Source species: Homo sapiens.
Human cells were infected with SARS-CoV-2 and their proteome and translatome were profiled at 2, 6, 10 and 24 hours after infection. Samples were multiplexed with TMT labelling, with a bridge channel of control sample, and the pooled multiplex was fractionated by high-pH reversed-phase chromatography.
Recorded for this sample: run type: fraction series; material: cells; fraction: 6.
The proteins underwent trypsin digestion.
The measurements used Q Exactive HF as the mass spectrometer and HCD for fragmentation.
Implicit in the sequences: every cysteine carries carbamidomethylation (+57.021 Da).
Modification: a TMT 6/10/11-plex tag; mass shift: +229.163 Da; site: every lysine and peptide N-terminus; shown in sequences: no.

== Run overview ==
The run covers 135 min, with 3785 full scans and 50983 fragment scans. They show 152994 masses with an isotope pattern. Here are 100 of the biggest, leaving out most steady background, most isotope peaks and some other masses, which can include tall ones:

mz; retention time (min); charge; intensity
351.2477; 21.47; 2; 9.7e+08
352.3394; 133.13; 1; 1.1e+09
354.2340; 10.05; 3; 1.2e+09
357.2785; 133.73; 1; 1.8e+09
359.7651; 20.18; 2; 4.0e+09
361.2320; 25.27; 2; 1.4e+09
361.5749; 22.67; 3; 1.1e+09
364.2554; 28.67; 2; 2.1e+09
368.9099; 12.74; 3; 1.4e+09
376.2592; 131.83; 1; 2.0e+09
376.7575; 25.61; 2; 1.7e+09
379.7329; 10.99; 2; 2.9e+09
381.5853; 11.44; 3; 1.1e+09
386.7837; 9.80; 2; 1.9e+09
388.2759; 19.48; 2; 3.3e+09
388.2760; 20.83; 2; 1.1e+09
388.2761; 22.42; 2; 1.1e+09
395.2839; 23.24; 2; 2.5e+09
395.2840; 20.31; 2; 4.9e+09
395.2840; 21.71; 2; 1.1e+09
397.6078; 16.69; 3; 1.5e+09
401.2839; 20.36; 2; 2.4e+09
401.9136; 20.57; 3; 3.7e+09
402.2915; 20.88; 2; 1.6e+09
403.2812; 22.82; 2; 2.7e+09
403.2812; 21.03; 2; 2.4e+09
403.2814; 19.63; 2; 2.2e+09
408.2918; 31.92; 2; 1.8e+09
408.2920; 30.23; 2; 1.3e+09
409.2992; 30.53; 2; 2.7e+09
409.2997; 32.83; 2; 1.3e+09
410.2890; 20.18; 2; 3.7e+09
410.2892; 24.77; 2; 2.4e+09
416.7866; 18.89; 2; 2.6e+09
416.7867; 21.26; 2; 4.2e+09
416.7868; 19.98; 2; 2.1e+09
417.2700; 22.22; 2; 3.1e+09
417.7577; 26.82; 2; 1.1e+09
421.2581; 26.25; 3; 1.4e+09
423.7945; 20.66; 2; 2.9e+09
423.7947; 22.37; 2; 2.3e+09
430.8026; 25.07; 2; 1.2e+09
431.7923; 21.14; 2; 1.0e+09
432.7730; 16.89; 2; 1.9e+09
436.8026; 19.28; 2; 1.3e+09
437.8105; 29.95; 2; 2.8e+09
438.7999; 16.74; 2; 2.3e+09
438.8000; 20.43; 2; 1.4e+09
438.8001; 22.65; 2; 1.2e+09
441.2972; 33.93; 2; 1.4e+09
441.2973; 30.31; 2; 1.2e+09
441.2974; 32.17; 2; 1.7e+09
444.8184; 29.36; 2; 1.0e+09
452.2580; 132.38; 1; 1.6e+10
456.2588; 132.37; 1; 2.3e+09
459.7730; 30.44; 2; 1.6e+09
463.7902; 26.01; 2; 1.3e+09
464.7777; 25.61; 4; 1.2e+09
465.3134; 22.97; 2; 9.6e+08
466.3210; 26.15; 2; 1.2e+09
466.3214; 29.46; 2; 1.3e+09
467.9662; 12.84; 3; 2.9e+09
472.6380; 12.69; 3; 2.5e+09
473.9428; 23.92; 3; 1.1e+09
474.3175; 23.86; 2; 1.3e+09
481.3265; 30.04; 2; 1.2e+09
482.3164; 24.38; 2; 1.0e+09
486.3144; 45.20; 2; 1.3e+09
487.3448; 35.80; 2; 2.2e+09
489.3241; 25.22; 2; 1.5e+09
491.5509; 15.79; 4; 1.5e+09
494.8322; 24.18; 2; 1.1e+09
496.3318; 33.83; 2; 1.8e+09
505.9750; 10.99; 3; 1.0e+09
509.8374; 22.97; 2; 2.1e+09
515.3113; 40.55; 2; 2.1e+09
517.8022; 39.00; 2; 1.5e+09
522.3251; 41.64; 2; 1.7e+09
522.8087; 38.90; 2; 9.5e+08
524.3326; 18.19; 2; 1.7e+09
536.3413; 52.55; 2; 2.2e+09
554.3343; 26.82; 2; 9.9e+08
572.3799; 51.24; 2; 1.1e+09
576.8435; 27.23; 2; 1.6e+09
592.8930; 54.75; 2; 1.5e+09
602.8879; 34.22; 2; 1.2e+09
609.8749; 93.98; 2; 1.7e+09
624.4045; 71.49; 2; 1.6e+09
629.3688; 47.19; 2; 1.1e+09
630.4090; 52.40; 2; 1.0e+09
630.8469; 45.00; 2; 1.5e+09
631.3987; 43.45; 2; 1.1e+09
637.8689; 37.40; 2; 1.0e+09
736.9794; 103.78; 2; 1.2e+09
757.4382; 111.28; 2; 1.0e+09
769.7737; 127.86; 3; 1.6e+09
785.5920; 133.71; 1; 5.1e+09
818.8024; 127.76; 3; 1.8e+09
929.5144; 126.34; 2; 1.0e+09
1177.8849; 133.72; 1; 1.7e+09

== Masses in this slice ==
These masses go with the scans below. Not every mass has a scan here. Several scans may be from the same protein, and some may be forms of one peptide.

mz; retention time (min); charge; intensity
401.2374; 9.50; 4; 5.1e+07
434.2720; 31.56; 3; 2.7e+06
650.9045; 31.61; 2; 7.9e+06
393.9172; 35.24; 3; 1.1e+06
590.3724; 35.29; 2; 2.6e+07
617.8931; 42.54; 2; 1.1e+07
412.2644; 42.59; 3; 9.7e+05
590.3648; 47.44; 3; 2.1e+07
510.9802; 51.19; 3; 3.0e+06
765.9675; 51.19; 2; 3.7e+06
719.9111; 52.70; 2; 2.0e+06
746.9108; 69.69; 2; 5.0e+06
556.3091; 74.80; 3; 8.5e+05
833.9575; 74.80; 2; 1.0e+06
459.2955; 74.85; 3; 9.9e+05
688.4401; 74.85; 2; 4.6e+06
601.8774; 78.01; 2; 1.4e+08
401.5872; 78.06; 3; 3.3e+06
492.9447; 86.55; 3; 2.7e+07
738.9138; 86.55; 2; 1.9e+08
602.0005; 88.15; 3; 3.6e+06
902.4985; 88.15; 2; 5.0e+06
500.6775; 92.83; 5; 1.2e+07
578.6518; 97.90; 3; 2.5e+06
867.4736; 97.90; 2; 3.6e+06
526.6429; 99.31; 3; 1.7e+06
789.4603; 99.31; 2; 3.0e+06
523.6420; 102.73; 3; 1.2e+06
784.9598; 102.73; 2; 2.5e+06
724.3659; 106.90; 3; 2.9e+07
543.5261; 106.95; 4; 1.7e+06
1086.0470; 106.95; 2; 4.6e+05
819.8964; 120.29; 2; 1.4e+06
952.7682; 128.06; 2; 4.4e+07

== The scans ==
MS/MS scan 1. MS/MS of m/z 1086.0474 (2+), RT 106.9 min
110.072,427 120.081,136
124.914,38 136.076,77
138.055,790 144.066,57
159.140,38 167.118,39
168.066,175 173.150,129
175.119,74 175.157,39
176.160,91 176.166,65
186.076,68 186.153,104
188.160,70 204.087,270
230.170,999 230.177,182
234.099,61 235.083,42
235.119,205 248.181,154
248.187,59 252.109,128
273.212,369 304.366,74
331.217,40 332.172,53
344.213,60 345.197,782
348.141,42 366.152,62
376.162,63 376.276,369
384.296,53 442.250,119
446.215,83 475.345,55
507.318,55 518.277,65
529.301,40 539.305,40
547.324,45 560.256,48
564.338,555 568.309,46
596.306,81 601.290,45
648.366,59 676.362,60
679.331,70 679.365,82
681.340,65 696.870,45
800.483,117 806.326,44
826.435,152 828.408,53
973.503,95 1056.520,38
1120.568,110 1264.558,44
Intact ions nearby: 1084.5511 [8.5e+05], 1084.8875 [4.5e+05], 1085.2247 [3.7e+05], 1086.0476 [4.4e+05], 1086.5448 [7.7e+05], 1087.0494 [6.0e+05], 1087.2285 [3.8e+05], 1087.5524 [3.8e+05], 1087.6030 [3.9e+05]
Matches:
  DPPHNNFFFFDGMK | 99%
Source protein: SUMO-activating enzyme subunit 1 (SAE1, Q9UBE0)
Ions assigned:
110.072,imm H
120.081,imm F
230.170,whole tag
332.172,int PPH
345.197,b1
366.152,int HNN
376.162,int NNF
376.276,y1
442.250,b2
446.215,int PPHN
507.318,y2
539.305,b3
560.256,int PPHNN
564.338,y3
648.366,a4
676.362,b4
679.365,y4
826.435,y5
973.503,y6
1120.568,y7

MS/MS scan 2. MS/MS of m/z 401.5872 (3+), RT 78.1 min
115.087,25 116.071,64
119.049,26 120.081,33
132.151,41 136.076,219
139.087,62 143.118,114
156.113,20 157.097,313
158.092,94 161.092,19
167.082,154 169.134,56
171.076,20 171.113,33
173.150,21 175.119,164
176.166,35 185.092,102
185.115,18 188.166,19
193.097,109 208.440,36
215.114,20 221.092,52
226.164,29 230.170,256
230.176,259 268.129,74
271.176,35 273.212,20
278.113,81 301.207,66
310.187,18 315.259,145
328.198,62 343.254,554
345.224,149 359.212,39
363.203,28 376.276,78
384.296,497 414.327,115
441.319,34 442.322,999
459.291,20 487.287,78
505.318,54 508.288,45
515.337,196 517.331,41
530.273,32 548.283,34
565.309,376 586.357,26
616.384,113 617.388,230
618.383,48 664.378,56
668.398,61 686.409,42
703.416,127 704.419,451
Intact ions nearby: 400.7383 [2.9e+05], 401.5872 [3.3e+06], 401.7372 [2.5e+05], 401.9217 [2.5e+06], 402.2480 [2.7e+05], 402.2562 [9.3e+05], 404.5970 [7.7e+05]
Matches:
  LVPVGYGIR | 99%
Source protein: Elongation factor 1-delta (EEF1D, P29692)
Ions assigned:
136.076,imm Y
143.118,int GI-CO
157.097,int VG
158.092,y1-NH3
171.113,int GI
175.119,y1
193.097,int GY-CO
221.092,int GY
230.170,whole tag
271.176,y2-NH3
278.113,int GYG
315.259,a1
328.198,y3-NH3
343.254,b1
345.224,y3
414.327,a2
442.322,b2
508.288,y4
548.283,y5-NH3
565.309,y5
664.378,y6

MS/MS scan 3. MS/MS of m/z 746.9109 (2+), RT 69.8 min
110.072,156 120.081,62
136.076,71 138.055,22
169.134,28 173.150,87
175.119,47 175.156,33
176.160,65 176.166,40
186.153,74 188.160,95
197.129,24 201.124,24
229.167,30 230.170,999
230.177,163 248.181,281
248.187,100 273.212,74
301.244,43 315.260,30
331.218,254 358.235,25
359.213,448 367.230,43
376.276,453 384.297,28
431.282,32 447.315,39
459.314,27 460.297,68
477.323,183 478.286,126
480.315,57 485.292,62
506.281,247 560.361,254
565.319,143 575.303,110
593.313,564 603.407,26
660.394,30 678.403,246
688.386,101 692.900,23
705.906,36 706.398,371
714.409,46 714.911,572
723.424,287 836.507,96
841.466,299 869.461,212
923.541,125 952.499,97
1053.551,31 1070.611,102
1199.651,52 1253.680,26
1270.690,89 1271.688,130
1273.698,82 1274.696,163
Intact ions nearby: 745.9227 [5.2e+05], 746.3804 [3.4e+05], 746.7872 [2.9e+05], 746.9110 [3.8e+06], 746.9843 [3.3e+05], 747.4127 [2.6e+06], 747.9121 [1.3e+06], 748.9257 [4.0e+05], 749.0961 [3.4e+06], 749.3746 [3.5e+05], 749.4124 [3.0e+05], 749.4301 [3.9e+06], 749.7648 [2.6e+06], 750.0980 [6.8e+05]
Matches:
  EFSIYM[+15.9949]TK | 99%
Source protein: Aspartate aminotransferase, mitochondrial (GOT2, P00505)
Ions assigned:
120.081,imm F
136.076,imm Y
230.170,whole tag
331.218,a1
359.213,b1
376.276,y1
459.314,y2-H2O
460.297,y2-NH3
477.323,y2
478.286,a2
506.281,b2
560.361,y3-CH4SO
565.319,a3
575.303,b3-H2O
593.313,b3
678.403,a4
688.386,b4-H2O
706.398,b4
714.911,precursor-CH4SO 2+
723.424,y4-CH4SO
836.507,y5-CH4SO
841.466,a5
869.461,b5
923.541,y6-CH4SO
952.499,b6-CH4SO
1053.551,b7-CH4SO
1070.611,y7-CH4SO

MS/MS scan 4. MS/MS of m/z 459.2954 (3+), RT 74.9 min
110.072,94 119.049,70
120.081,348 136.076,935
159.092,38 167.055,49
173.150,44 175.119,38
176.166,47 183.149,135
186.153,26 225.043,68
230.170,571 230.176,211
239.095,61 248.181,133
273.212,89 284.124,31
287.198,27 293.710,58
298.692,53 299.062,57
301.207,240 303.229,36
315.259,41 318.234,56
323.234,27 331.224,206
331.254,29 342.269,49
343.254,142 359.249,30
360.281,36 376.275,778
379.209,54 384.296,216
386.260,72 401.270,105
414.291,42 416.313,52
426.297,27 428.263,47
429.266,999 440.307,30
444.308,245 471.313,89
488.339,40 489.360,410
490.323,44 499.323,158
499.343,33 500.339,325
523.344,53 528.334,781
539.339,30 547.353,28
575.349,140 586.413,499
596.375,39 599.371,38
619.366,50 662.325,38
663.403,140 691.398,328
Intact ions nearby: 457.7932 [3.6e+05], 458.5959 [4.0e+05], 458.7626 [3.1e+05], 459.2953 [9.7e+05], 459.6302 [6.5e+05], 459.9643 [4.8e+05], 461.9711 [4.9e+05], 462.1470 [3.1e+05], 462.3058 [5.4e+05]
Matches:
  AQVYVPLK | 99%
Source protein: Kinetochore protein NDC80 homolog (NDC80, O14777)
Ions assigned:
136.076,imm Y
230.170,whole tag
273.212,a1
293.710,y3 2+
301.207,b1
359.249,y1-NH3
376.275,y1
401.270,a2
429.266,b2
489.360,y2
500.339,a3
528.334,b3
586.413,y3
663.403,a4
691.398,b4

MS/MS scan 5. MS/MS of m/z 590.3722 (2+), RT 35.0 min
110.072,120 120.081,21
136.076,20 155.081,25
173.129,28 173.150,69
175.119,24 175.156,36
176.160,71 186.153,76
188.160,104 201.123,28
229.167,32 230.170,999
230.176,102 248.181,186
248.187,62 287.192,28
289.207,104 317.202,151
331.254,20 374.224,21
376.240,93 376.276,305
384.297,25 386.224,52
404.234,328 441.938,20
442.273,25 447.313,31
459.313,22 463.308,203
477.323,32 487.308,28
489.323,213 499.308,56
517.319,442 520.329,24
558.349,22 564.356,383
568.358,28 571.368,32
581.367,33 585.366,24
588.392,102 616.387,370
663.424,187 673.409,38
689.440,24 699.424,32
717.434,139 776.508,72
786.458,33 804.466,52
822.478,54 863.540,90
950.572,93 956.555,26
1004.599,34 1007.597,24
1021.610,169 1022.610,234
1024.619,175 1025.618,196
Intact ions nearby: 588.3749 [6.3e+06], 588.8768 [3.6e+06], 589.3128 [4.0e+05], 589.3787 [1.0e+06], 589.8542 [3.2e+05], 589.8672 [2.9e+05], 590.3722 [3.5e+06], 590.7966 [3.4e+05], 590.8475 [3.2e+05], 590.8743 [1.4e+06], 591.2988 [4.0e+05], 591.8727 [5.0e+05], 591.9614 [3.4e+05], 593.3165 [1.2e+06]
Matches:
  SSLVTSK | 99%
Source protein: Alpha-endosulfine (ENSA, O43768)
Ions assigned:
173.129,int SL-CO
201.123,int SL
230.170,whole tag
289.207,a1
317.202,b1
376.240,a2
376.276,y1
386.224,b2-H2O
404.234,b2
463.308,y2
489.323,a3
499.308,b3-H2O
517.319,b3
564.356,y3
581.367,precursor-H2O 2+
588.392,a4
616.387,b4
663.424,y4
689.440,a5
699.424,b5-H2O
717.434,b5
776.508,y5
786.458,b6-H2O
804.466,b6
863.540,y6

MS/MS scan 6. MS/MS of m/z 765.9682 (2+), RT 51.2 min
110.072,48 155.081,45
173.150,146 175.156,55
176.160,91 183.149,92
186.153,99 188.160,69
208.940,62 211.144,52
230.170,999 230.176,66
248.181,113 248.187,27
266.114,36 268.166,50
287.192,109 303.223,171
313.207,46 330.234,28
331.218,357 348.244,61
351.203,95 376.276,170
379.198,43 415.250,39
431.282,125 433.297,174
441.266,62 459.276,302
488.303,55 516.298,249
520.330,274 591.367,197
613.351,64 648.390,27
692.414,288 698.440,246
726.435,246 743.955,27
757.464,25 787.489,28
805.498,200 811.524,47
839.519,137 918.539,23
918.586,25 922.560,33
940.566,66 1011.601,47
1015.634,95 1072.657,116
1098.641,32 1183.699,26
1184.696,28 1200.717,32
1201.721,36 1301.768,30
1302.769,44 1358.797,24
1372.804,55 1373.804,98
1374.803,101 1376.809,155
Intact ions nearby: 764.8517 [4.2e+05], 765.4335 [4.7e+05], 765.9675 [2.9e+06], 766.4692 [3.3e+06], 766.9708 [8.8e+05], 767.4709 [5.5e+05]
Matches:
  TQGPILTASGK | 99%
Source protein: Spermatid perinuclear RNA-binding protein (STRBP, Q96SI9)
Ions assigned:
155.081,int GP
183.149,int PI-CO
211.144,int PI
230.170,whole tag
268.166,int GPI
303.223,a1
331.218,b1
376.276,y1
431.282,a2
433.297,y2
441.266,b2-H2O
459.276,b2
488.303,a3
516.298,b3
520.330,y3
591.367,y4
613.351,b4
692.414,y5
698.440,a5
726.435,b5
787.489,y6-H2O
805.498,y6
811.524,a6
839.519,b6
918.586,y7
922.560,b7-H2O
940.566,b7
1011.601,b8
1015.634,y8
1072.657,y9
1098.641,b9
1183.699,y10-NH3
1184.696,y10-NH3 M+1
1200.717,y10
1201.721,y10 M+1

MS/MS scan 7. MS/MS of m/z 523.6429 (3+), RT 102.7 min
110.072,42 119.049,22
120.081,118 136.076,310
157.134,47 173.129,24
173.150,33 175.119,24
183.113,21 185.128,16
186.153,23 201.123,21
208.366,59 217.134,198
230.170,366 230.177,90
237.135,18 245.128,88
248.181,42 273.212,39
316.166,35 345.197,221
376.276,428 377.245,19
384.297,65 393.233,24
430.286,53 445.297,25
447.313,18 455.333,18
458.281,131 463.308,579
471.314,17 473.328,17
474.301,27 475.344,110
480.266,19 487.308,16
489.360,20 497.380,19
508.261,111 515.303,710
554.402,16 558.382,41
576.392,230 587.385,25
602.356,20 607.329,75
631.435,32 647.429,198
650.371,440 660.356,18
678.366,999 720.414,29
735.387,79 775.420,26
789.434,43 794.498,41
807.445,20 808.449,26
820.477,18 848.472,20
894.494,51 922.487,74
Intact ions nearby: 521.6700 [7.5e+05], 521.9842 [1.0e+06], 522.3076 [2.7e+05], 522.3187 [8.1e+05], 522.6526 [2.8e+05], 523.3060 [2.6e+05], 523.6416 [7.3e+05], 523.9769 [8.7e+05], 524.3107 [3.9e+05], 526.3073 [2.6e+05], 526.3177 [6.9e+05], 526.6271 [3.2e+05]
Matches:
  DLGYPFALSK | 99%
Source protein: Kinetochore protein NDC80 homolog (NDC80, O14777)
Ions assigned:
120.081,imm F
136.076,imm Y
157.134,int AL-CO
173.129,int LS-CO
183.113,int LS-H2O
185.128,int AL
201.123,int LS
217.134,int PF-CO
230.170,whole tag
245.128,int PF
316.166,int PFA
345.197,b1
376.276,y1
430.286,a2
445.297,y2-H2O
458.281,b2
463.308,y2
487.308,a3
515.303,b3
558.382,y3-H2O
576.392,y3
647.429,y4
650.371,a4
660.356,b4-H2O
678.366,b4
775.420,b5
794.498,y5
894.494,a6
922.487,b6

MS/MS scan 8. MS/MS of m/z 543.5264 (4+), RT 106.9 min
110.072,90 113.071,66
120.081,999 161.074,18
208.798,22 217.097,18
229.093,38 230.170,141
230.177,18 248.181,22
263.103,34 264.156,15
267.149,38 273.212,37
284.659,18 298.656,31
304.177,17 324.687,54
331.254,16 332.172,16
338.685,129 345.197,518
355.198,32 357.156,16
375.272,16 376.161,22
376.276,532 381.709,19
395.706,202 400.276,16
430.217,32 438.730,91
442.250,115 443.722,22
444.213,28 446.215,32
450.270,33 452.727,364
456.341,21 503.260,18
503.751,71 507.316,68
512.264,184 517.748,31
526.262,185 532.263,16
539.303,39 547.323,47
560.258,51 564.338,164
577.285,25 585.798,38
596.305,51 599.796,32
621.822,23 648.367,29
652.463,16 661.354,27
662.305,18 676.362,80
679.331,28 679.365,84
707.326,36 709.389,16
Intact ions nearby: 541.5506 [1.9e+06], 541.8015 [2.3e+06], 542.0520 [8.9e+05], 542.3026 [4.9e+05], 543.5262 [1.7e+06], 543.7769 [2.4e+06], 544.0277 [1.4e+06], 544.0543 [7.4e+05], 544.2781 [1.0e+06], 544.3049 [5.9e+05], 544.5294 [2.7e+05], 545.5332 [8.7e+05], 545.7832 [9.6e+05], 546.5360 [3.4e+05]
Same neutral mass as scan 1, in a different charge state and at about the same time. The peaks in common include scan 1's b1, b2, b3, b4, y1, y2, y3 and y4.
Matches:
  DPPHNNFFFFDGMK | 99%
Source protein: SUMO-activating enzyme subunit 1 (SAE1, Q9UBE0)
Ions assigned:
110.072,imm H
120.081,imm F
229.093,int NN
230.170,whole tag
263.103,int FD
332.172,int PPH
338.685,b4 2+
345.197,b1
376.161,int NNF
376.276,y1
395.706,b5 2+
442.250,b2
443.722,b6-H2O 2+
444.213,b6-NH3 2+
446.215,int PPHN
452.727,b6 2+
507.316,y2
517.748,b7-NH3 2+
526.262,b7 2+
539.303,b3
560.258,int PPHNN
564.338,y3
577.285,y12 3+
599.796,b8 2+
648.367,a4
661.354,y4-H2O
676.362,b4
679.365,y4
707.326,int PPHNNF

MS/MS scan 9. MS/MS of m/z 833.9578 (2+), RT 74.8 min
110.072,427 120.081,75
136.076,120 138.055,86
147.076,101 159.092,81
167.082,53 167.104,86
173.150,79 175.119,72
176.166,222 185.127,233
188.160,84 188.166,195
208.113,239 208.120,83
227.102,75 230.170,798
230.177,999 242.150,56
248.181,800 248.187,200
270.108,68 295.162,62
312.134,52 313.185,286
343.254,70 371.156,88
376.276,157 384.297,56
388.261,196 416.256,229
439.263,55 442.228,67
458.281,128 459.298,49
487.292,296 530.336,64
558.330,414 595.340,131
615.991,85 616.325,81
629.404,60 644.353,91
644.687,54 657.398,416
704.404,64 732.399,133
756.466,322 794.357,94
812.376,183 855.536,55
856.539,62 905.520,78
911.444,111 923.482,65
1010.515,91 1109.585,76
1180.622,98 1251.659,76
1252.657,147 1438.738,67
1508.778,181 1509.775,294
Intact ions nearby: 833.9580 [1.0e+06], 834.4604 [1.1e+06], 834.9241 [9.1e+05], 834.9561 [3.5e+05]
Matches:
  WAAVVVPPGEEQR | 98%
Source protein: HLA class I histocompatibility antigen, alpha chain F (HLA-F, P30511)
Ions assigned:
159.092,imm W
175.119,y1
230.170,whole tag
242.150,int AAV
388.261,a1
416.256,b1
459.298,a2
487.292,b2
530.336,a3
558.330,b3
657.398,b4
756.466,b5
812.376,y7
855.536,b6
911.444,y8
1010.515,y9
1109.585,y10
1180.622,y11
1251.659,y12

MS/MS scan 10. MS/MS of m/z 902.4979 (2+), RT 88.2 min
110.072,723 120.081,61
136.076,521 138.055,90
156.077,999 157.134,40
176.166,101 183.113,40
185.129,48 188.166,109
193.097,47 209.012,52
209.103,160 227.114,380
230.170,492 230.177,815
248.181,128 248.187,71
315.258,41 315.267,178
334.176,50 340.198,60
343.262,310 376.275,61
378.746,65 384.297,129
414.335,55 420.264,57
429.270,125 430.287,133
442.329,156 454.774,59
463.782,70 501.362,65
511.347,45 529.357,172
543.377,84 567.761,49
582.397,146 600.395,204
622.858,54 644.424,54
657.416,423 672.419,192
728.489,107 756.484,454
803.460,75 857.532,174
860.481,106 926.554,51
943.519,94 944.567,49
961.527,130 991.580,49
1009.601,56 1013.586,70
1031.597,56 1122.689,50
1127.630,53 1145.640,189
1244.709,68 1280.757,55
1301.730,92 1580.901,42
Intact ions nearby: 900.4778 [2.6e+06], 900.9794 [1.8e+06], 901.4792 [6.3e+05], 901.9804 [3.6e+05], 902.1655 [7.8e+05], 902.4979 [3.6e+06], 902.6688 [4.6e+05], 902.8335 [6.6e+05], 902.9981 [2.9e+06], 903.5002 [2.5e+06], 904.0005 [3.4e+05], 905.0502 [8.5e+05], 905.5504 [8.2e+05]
Matches:
  ISVAGVTSSNVGYLAH | 99%
Source protein: Aspartate aminotransferase, mitochondrial (GOT2, P00505)
Ions assigned:
110.072,imm H
136.076,imm Y
156.077,y1
157.134,int LA-CO
185.129,int LA
209.103,y2-H2O
227.114,y2
230.170,whole tag
315.258,a1
334.176,int GYL
340.198,y3
430.287,b2
501.362,a3
511.347,b3-H2O
529.357,b3
600.395,b4
657.416,b5
728.489,a6
756.484,b6
857.532,b7
926.554,b8-H2O
944.567,b8
1013.586,b9-H2O
1031.597,b9
1127.630,b10-H2O
1145.640,b10
1244.709,b11
1301.730,b12

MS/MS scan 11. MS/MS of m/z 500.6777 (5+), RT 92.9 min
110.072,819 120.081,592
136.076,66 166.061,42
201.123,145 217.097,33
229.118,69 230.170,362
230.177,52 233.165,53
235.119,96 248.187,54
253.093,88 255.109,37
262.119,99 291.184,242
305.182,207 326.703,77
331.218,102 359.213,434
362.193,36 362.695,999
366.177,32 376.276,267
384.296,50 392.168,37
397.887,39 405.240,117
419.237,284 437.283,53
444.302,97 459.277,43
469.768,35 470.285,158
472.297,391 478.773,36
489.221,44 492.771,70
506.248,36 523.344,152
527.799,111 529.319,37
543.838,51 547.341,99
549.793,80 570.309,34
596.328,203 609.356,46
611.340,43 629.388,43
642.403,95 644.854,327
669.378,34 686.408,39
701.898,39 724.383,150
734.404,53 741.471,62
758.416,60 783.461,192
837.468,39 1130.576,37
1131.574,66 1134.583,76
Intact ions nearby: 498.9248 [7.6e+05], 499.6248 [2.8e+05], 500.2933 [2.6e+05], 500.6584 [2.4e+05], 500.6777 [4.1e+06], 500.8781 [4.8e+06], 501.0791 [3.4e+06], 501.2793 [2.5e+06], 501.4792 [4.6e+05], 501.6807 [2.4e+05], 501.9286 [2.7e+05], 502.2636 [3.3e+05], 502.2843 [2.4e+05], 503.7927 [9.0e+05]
Matches:
  ELHDLFNLPHDRPYFK | 99%
Source protein: Ufm1-specific protease 2 (UFSP2, Q9NUQ7)
Ions assigned:
110.072,imm H
120.081,imm F
136.076,imm Y
201.123,int DL-CO
229.118,int DL
230.170,whole tag
235.119,int PH
253.093,int HD
262.119,int FN
305.182,b3 2+
331.218,a1
359.213,b1
362.695,b4 2+
366.177,int LHD
376.276,y1
397.887,y7 3+
419.237,b5 2+
444.302,a2
470.285,y5 2+
472.297,b2
492.771,b6 2+
506.248,int PHDR
523.344,y2
527.799,y6 2+
549.793,b7 2+
596.328,y7 2+
609.356,b3
644.854,y8 2+
669.378,y3-NH3
686.408,y3
724.383,b4
758.416,y10 2+
783.461,y4
837.468,b5

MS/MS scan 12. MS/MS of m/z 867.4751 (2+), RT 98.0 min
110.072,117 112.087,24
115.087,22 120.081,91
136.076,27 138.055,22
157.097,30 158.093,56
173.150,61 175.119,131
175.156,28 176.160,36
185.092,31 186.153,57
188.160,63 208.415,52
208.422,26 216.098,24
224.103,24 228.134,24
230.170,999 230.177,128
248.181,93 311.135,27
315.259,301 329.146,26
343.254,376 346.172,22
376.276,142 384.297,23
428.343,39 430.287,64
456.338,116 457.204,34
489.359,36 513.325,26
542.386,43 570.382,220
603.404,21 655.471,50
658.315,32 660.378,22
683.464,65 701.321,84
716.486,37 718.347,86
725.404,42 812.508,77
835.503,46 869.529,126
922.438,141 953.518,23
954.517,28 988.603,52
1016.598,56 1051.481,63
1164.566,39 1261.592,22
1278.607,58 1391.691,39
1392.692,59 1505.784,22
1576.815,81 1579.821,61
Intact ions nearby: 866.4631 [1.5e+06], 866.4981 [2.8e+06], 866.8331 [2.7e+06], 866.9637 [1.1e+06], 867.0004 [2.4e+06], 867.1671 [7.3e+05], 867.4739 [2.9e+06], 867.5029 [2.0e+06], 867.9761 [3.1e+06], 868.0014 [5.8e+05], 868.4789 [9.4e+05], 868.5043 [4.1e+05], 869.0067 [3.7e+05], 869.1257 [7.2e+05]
Matches:
  LLNLEGFPSGSQSR | 99%
Source protein: ATP-dependent RNA helicase SUPV3L1, mitochondrial (SUPV3L1, Q8IYB8)
Ions assigned:
112.087,imm R-NH3
120.081,imm F
157.097,int PS-CO
158.093,y1-NH3
175.119,y1
185.092,int PS
216.098,int SQ
228.134,int LN
230.170,whole tag
315.259,a1
329.146,int PSGS
343.254,b1
428.343,a2
456.338,b2
457.204,int PSGSQ
542.386,a3
570.382,b3
655.471,a4
683.464,b4
701.321,y7-NH3
718.347,y7
812.508,b5
869.529,b6
922.438,y9
988.603,a7
1016.598,b7
1051.481,y10
1164.566,y11
1261.592,y12-NH3
1278.607,y12
1391.691,y13
1392.692,y13 M+1

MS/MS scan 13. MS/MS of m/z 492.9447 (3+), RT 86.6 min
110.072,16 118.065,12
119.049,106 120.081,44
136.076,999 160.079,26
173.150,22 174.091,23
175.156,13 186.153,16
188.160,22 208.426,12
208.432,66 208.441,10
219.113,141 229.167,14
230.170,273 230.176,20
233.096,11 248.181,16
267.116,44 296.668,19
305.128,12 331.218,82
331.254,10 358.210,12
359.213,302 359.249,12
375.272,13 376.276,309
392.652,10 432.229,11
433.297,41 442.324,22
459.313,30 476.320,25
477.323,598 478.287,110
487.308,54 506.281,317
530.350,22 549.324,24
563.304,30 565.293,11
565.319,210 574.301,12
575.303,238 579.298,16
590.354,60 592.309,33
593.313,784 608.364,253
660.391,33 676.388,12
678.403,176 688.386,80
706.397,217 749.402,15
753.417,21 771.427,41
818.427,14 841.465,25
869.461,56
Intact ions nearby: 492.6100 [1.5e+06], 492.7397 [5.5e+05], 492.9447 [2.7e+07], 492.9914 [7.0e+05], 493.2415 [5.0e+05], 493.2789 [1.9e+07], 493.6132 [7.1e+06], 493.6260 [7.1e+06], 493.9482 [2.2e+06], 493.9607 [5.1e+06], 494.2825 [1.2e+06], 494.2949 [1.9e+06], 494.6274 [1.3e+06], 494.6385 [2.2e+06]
Relative to scan 3, this peptide measures about 15.99 Da lighter. Shared peaks include that scan's b1, b2, b3, b4, b5, y1 and y2.
Matches:
  EFSIYMTK | 99%
Source protein: Aspartate aminotransferase, mitochondrial (GOT2, P00505)
Ions assigned:
120.081,imm F
136.076,imm Y
230.170,whole tag
233.096,int MT
331.218,a1
359.213,b1
359.249,y1-NH3
376.276,y1
459.313,y2-H2O
477.323,y2
478.287,a2
506.281,b2
565.319,a3
575.303,b3-H2O
590.354,y3-H2O
593.313,b3
608.364,y3
678.403,a4
688.386,b4-H2O
706.397,b4
753.417,y4-H2O
771.427,y4
841.465,a5
869.461,b5

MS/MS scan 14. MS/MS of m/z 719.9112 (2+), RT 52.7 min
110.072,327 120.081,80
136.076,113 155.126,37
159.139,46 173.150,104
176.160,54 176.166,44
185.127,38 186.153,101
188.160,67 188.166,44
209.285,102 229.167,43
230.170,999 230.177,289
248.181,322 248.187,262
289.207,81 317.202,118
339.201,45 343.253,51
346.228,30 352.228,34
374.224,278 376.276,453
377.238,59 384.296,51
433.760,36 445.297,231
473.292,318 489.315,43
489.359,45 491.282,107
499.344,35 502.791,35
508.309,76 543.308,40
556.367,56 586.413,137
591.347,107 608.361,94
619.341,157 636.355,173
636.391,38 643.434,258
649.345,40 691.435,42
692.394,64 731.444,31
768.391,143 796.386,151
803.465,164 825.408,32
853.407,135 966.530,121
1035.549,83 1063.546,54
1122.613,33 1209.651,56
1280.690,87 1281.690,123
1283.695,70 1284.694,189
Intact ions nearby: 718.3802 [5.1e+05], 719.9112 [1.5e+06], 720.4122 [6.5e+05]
Matches:
  SGVYCGPLK | 99%
Source protein: ATP-dependent RNA helicase SUPV3L1, mitochondrial (SUPV3L1, Q8IYB8)
Ions assigned:
136.076,imm Y
230.170,whole tag
289.207,a1
317.202,b1
346.228,a2
374.224,b2
376.276,y1
445.297,a3
473.292,b3
489.359,y2
586.413,y3
608.361,a4
636.355,b4
643.434,y4
768.391,a5
796.386,b5
803.465,y5
825.408,a6
853.407,b6
966.530,y6
1035.549,a8
1063.546,b8
1122.613,y8

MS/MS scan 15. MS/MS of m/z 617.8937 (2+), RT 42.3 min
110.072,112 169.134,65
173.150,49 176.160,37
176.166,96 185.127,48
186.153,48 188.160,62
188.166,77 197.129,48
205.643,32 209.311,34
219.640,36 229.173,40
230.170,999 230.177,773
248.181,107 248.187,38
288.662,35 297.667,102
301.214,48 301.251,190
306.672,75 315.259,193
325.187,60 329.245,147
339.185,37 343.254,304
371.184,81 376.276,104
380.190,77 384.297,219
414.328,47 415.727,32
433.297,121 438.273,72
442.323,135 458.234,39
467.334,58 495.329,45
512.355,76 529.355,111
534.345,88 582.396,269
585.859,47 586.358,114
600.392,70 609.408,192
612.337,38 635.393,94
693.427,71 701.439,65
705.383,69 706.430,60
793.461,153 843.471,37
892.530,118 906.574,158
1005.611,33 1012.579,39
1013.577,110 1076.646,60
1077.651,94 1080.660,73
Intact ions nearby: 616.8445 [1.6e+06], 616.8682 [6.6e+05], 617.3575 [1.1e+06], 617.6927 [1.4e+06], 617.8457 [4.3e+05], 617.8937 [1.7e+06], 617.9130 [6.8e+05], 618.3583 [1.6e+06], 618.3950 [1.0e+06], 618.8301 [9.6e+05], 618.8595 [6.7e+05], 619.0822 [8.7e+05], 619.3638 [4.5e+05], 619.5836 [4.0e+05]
Matches:
  LVSATTGK | 99%
Source protein: Angio-associated migratory cell protein (AAMP, Q13685)
Ions assigned:
230.170,whole tag
315.259,a1
343.254,b1
376.276,y1
414.328,a2
433.297,y2
442.323,b2
529.355,b3
534.345,y3
600.392,b4
635.393,y4
701.439,b5
706.430,y5
793.461,y6
892.530,y7

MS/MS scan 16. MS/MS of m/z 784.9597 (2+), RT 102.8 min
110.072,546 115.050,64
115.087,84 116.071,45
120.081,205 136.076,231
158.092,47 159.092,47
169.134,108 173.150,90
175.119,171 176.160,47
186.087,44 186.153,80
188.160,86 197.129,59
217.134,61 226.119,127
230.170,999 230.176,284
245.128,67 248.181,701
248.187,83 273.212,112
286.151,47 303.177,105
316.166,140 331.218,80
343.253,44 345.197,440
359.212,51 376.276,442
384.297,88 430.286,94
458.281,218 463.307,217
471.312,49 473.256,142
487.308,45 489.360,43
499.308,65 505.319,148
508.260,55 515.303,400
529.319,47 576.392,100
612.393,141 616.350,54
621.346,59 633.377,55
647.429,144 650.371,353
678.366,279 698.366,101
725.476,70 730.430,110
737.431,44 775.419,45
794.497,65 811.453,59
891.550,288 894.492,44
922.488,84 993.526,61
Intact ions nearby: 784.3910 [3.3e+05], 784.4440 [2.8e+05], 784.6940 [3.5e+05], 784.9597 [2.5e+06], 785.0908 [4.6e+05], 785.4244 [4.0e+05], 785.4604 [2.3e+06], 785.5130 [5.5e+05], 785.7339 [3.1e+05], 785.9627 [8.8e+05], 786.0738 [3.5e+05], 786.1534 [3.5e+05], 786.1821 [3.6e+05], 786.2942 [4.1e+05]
The same neutral mass as scan 7, in a different charge state and at about the same time. Recurring here: that scan's b4, b5, b6, y1, y2, y3, y4 and y5.
Matches:
  DLGYPFALSK | 99%
Source protein: Kinetochore protein NDC80 homolog (NDC80, O14777)
Ions assigned:
120.081,imm F
136.076,imm Y
230.170,whole tag
316.166,int PFA
345.197,b1
376.276,y1
430.286,a2
458.281,b2
463.307,y2
487.308,a3
515.303,b3
576.392,y3
647.429,y4
650.371,a4
678.366,b4
775.419,b5
794.497,y5
891.550,y6
894.492,a6
922.488,b6
993.526,b7

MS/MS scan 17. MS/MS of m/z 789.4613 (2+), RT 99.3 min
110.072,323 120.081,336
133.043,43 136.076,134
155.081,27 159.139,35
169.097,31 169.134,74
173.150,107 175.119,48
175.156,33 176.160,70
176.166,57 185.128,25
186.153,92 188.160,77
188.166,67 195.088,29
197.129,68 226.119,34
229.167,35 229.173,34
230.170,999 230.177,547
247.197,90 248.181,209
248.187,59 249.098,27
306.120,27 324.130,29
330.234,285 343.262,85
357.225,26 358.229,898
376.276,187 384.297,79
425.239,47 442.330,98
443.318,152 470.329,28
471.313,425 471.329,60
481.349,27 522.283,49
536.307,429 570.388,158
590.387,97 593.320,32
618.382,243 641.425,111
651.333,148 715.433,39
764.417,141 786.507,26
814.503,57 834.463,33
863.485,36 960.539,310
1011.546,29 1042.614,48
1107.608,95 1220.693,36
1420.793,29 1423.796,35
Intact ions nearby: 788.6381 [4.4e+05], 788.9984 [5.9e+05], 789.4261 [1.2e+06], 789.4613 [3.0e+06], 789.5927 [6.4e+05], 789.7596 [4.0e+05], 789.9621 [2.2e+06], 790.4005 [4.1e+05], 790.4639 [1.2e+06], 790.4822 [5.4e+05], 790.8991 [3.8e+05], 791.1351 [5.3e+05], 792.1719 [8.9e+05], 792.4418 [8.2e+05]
Matches:
  QIFPVLDCK | 99%
Source protein: ATP-dependent RNA helicase SUPV3L1, mitochondrial (SUPV3L1, Q8IYB8)
Ions assigned:
120.081,imm F
133.043,imm C(cam)
169.134,int PV-CO
197.129,int PV
230.170,whole tag
330.234,a1
358.229,b1
376.276,y1
425.239,int PVLD
443.318,a2
471.313,b2
536.307,y2
590.387,a3
618.382,b3
651.333,y3
715.433,b4
764.417,y4
786.507,a5
814.503,b5
863.485,y5
960.539,y6
1042.614,b7
1107.608,y7
1220.693,y8

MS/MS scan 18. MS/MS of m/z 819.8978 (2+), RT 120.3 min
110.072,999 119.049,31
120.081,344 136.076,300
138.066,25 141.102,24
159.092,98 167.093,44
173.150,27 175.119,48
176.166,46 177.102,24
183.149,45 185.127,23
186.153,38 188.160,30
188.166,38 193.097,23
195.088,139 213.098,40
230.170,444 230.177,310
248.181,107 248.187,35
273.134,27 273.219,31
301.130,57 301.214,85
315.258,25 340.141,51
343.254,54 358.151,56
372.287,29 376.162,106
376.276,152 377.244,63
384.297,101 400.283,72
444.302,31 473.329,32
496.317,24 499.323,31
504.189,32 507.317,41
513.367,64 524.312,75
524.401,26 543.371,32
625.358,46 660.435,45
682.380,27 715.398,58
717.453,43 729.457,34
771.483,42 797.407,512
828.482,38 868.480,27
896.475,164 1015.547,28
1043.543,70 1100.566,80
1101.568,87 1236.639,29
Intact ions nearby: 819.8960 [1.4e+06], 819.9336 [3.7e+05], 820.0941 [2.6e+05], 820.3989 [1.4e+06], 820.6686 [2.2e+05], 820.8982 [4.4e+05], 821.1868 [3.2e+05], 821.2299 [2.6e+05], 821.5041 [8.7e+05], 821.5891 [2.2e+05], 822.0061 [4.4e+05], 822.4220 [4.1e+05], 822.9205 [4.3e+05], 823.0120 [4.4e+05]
Matches:
  FFTGDVFGYHGY | 99%
Source protein: SUMO-activating enzyme subunit 1 (SAE1, Q9UBE0)
Ions assigned:
110.072,imm H
120.081,imm F
136.076,imm Y
167.093,int HG-CO
195.088,int HG
230.170,whole tag
273.134,int YH-CO
301.130,int YH
358.151,y3-H2O
376.162,y3
377.244,b1
496.317,a2
524.312,b2
625.358,b3
682.380,b4
797.407,b5
868.480,a6
896.475,b6
1015.547,a7
1043.543,b7
1100.566,b8
1101.568,b8 M+1

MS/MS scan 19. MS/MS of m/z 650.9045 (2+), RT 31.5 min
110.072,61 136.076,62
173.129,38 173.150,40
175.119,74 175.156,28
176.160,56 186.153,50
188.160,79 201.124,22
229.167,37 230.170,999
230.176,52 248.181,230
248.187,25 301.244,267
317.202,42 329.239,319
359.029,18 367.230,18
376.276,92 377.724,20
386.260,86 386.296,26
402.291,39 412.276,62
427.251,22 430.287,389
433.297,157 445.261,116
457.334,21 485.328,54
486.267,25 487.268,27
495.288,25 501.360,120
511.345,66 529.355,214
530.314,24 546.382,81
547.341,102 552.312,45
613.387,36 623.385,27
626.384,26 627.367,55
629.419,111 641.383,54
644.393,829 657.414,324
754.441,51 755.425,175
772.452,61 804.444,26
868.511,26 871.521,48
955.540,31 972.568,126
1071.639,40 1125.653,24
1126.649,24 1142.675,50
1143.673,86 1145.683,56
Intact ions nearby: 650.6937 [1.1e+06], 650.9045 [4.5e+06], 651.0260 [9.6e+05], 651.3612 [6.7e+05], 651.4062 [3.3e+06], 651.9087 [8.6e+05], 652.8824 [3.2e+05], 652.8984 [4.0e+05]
Matches:
  VTVQPNGK | 99%
Source protein: ATP-dependent RNA helicase SUPV3L1, mitochondrial (SUPV3L1, Q8IYB8)
Ions assigned:
173.129,int TV-CO
201.124,int TV
230.170,whole tag
301.244,a1
329.239,b1
376.276,y1
402.291,a2
412.276,b2-H2O
430.287,b2
433.297,y2
501.360,a3
511.345,b3-H2O
529.355,b3
530.314,y3-NH3
547.341,y3
626.384,y4-H2O
627.367,y4-NH3
629.419,a4
644.393,y4
657.414,b4
755.425,y5-NH3
772.452,y5
868.511,b6
871.521,y6
955.540,y7-NH3
972.568,y7

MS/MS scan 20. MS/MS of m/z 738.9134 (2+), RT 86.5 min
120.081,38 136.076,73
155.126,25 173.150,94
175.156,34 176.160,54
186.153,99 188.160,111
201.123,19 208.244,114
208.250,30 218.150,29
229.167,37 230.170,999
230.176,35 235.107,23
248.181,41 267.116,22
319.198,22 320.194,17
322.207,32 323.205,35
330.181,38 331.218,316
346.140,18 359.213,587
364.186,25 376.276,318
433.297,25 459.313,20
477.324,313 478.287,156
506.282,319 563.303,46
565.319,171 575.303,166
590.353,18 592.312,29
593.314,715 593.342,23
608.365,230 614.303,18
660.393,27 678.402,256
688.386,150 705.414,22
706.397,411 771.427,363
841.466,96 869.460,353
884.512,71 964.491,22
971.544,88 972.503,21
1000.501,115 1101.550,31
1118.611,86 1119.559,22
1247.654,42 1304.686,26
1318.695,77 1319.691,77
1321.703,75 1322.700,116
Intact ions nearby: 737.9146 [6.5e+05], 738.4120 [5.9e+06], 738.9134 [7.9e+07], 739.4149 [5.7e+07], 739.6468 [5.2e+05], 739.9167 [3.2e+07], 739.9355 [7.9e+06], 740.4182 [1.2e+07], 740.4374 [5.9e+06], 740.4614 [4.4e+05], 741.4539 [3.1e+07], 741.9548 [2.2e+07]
The same neutral mass as scan 13, in a different charge state and at about the same time. Recurring here: scan 13's b2, b3, b4, b5, y1, y2, y3 and y4.
Matches:
  EFSIYMTK | 99%
Source protein: Aspartate aminotransferase, mitochondrial (GOT2, P00505)
Ions assigned:
120.081,imm F
136.076,imm Y
201.123,int SI
230.170,whole tag
235.107,int FS
331.218,a1
359.213,b1
364.186,int SIY
376.276,y1
459.313,y2-H2O
477.324,y2
478.287,a2
506.282,b2
565.319,a3
575.303,b3-H2O
590.353,y3-H2O
593.314,b3
608.365,y3
678.402,a4
688.386,b4-H2O
706.397,b4
771.427,y4
841.466,a5
869.460,b5
884.512,y5
971.544,y6
972.503,a6
1000.501,b6
1101.550,b7
1118.611,y7

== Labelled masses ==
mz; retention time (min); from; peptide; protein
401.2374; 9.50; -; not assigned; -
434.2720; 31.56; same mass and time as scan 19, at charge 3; VTVQPNGK; SUPV3L1
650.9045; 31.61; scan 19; VTVQPNGK; SUPV3L1
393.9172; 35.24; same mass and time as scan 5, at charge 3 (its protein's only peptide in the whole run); SSLVTSK; ENSA (rests on one peptide)
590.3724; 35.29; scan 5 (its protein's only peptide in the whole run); SSLVTSK; ENSA (rests on one peptide)
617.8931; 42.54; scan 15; LVSATTGK; AAMP
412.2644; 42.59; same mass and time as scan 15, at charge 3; LVSATTGK; AAMP
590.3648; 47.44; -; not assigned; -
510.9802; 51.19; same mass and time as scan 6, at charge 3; TQGPILTASGK; STRBP
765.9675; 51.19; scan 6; TQGPILTASGK; STRBP
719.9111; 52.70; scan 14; SGVYCGPLK; SUPV3L1
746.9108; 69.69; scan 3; EFSIYM[+15.9949]TK; GOT2
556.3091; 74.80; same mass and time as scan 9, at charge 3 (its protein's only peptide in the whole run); WAAVVVPPGEEQR; HLA-F (rests on one peptide)
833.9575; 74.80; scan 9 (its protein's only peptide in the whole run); WAAVVVPPGEEQR; HLA-F (rests on one peptide)
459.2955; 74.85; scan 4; AQVYVPLK; NDC80
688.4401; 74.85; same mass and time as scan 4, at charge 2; AQVYVPLK; NDC80
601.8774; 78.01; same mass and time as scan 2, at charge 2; LVPVGYGIR; EEF1D
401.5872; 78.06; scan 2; LVPVGYGIR; EEF1D
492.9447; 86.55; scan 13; EFSIYMTK; GOT2
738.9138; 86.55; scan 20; EFSIYMTK; GOT2
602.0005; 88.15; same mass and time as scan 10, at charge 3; ISVAGVTSSNVGYLAH; GOT2
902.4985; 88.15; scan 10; ISVAGVTSSNVGYLAH; GOT2
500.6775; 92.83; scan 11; ELHDLFNLPHDRPYFK; UFSP2
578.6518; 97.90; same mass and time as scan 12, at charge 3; LLNLEGFPSGSQSR; SUPV3L1
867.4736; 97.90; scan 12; LLNLEGFPSGSQSR; SUPV3L1
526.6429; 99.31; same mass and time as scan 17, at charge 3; QIFPVLDCK; SUPV3L1
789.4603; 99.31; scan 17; QIFPVLDCK; SUPV3L1
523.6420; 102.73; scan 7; DLGYPFALSK; NDC80
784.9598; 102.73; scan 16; DLGYPFALSK; NDC80
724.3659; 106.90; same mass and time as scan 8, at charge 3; DPPHNNFFFFDGMK; SAE1
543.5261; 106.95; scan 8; DPPHNNFFFFDGMK; SAE1
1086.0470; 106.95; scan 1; DPPHNNFFFFDGMK; SAE1
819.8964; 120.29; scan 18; FFTGDVFGYHGY; SAE1
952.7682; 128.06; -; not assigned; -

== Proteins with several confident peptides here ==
- Scans 1, 8 and 18: 2 peptides of SUMO-activating enzyme subunit 1 (SAE1, Q9UBE0). These scans cover residues 153-164 and 322-335 of its 346 residues.
- Scans 3, 10, 13 and 20: 2 peptides of Aspartate aminotransferase, mitochondrial (GOT2, P00505). These scans cover residues 397-404 and 408-423 of its 430 residues.
- Scans 4, 7 and 16: 2 peptides of Kinetochore protein NDC80 homolog (NDC80, O14777). These scans cover residues 157-166 and 455-462 of its 642 residues.
- Scans 12, 14, 17 and 19: 4 peptides of ATP-dependent RNA helicase SUPV3L1, mitochondrial (SUPV3L1, Q8IYB8). These scans cover residues 168-176, 226-234, 260-267 and 685-698 of its 786 residues.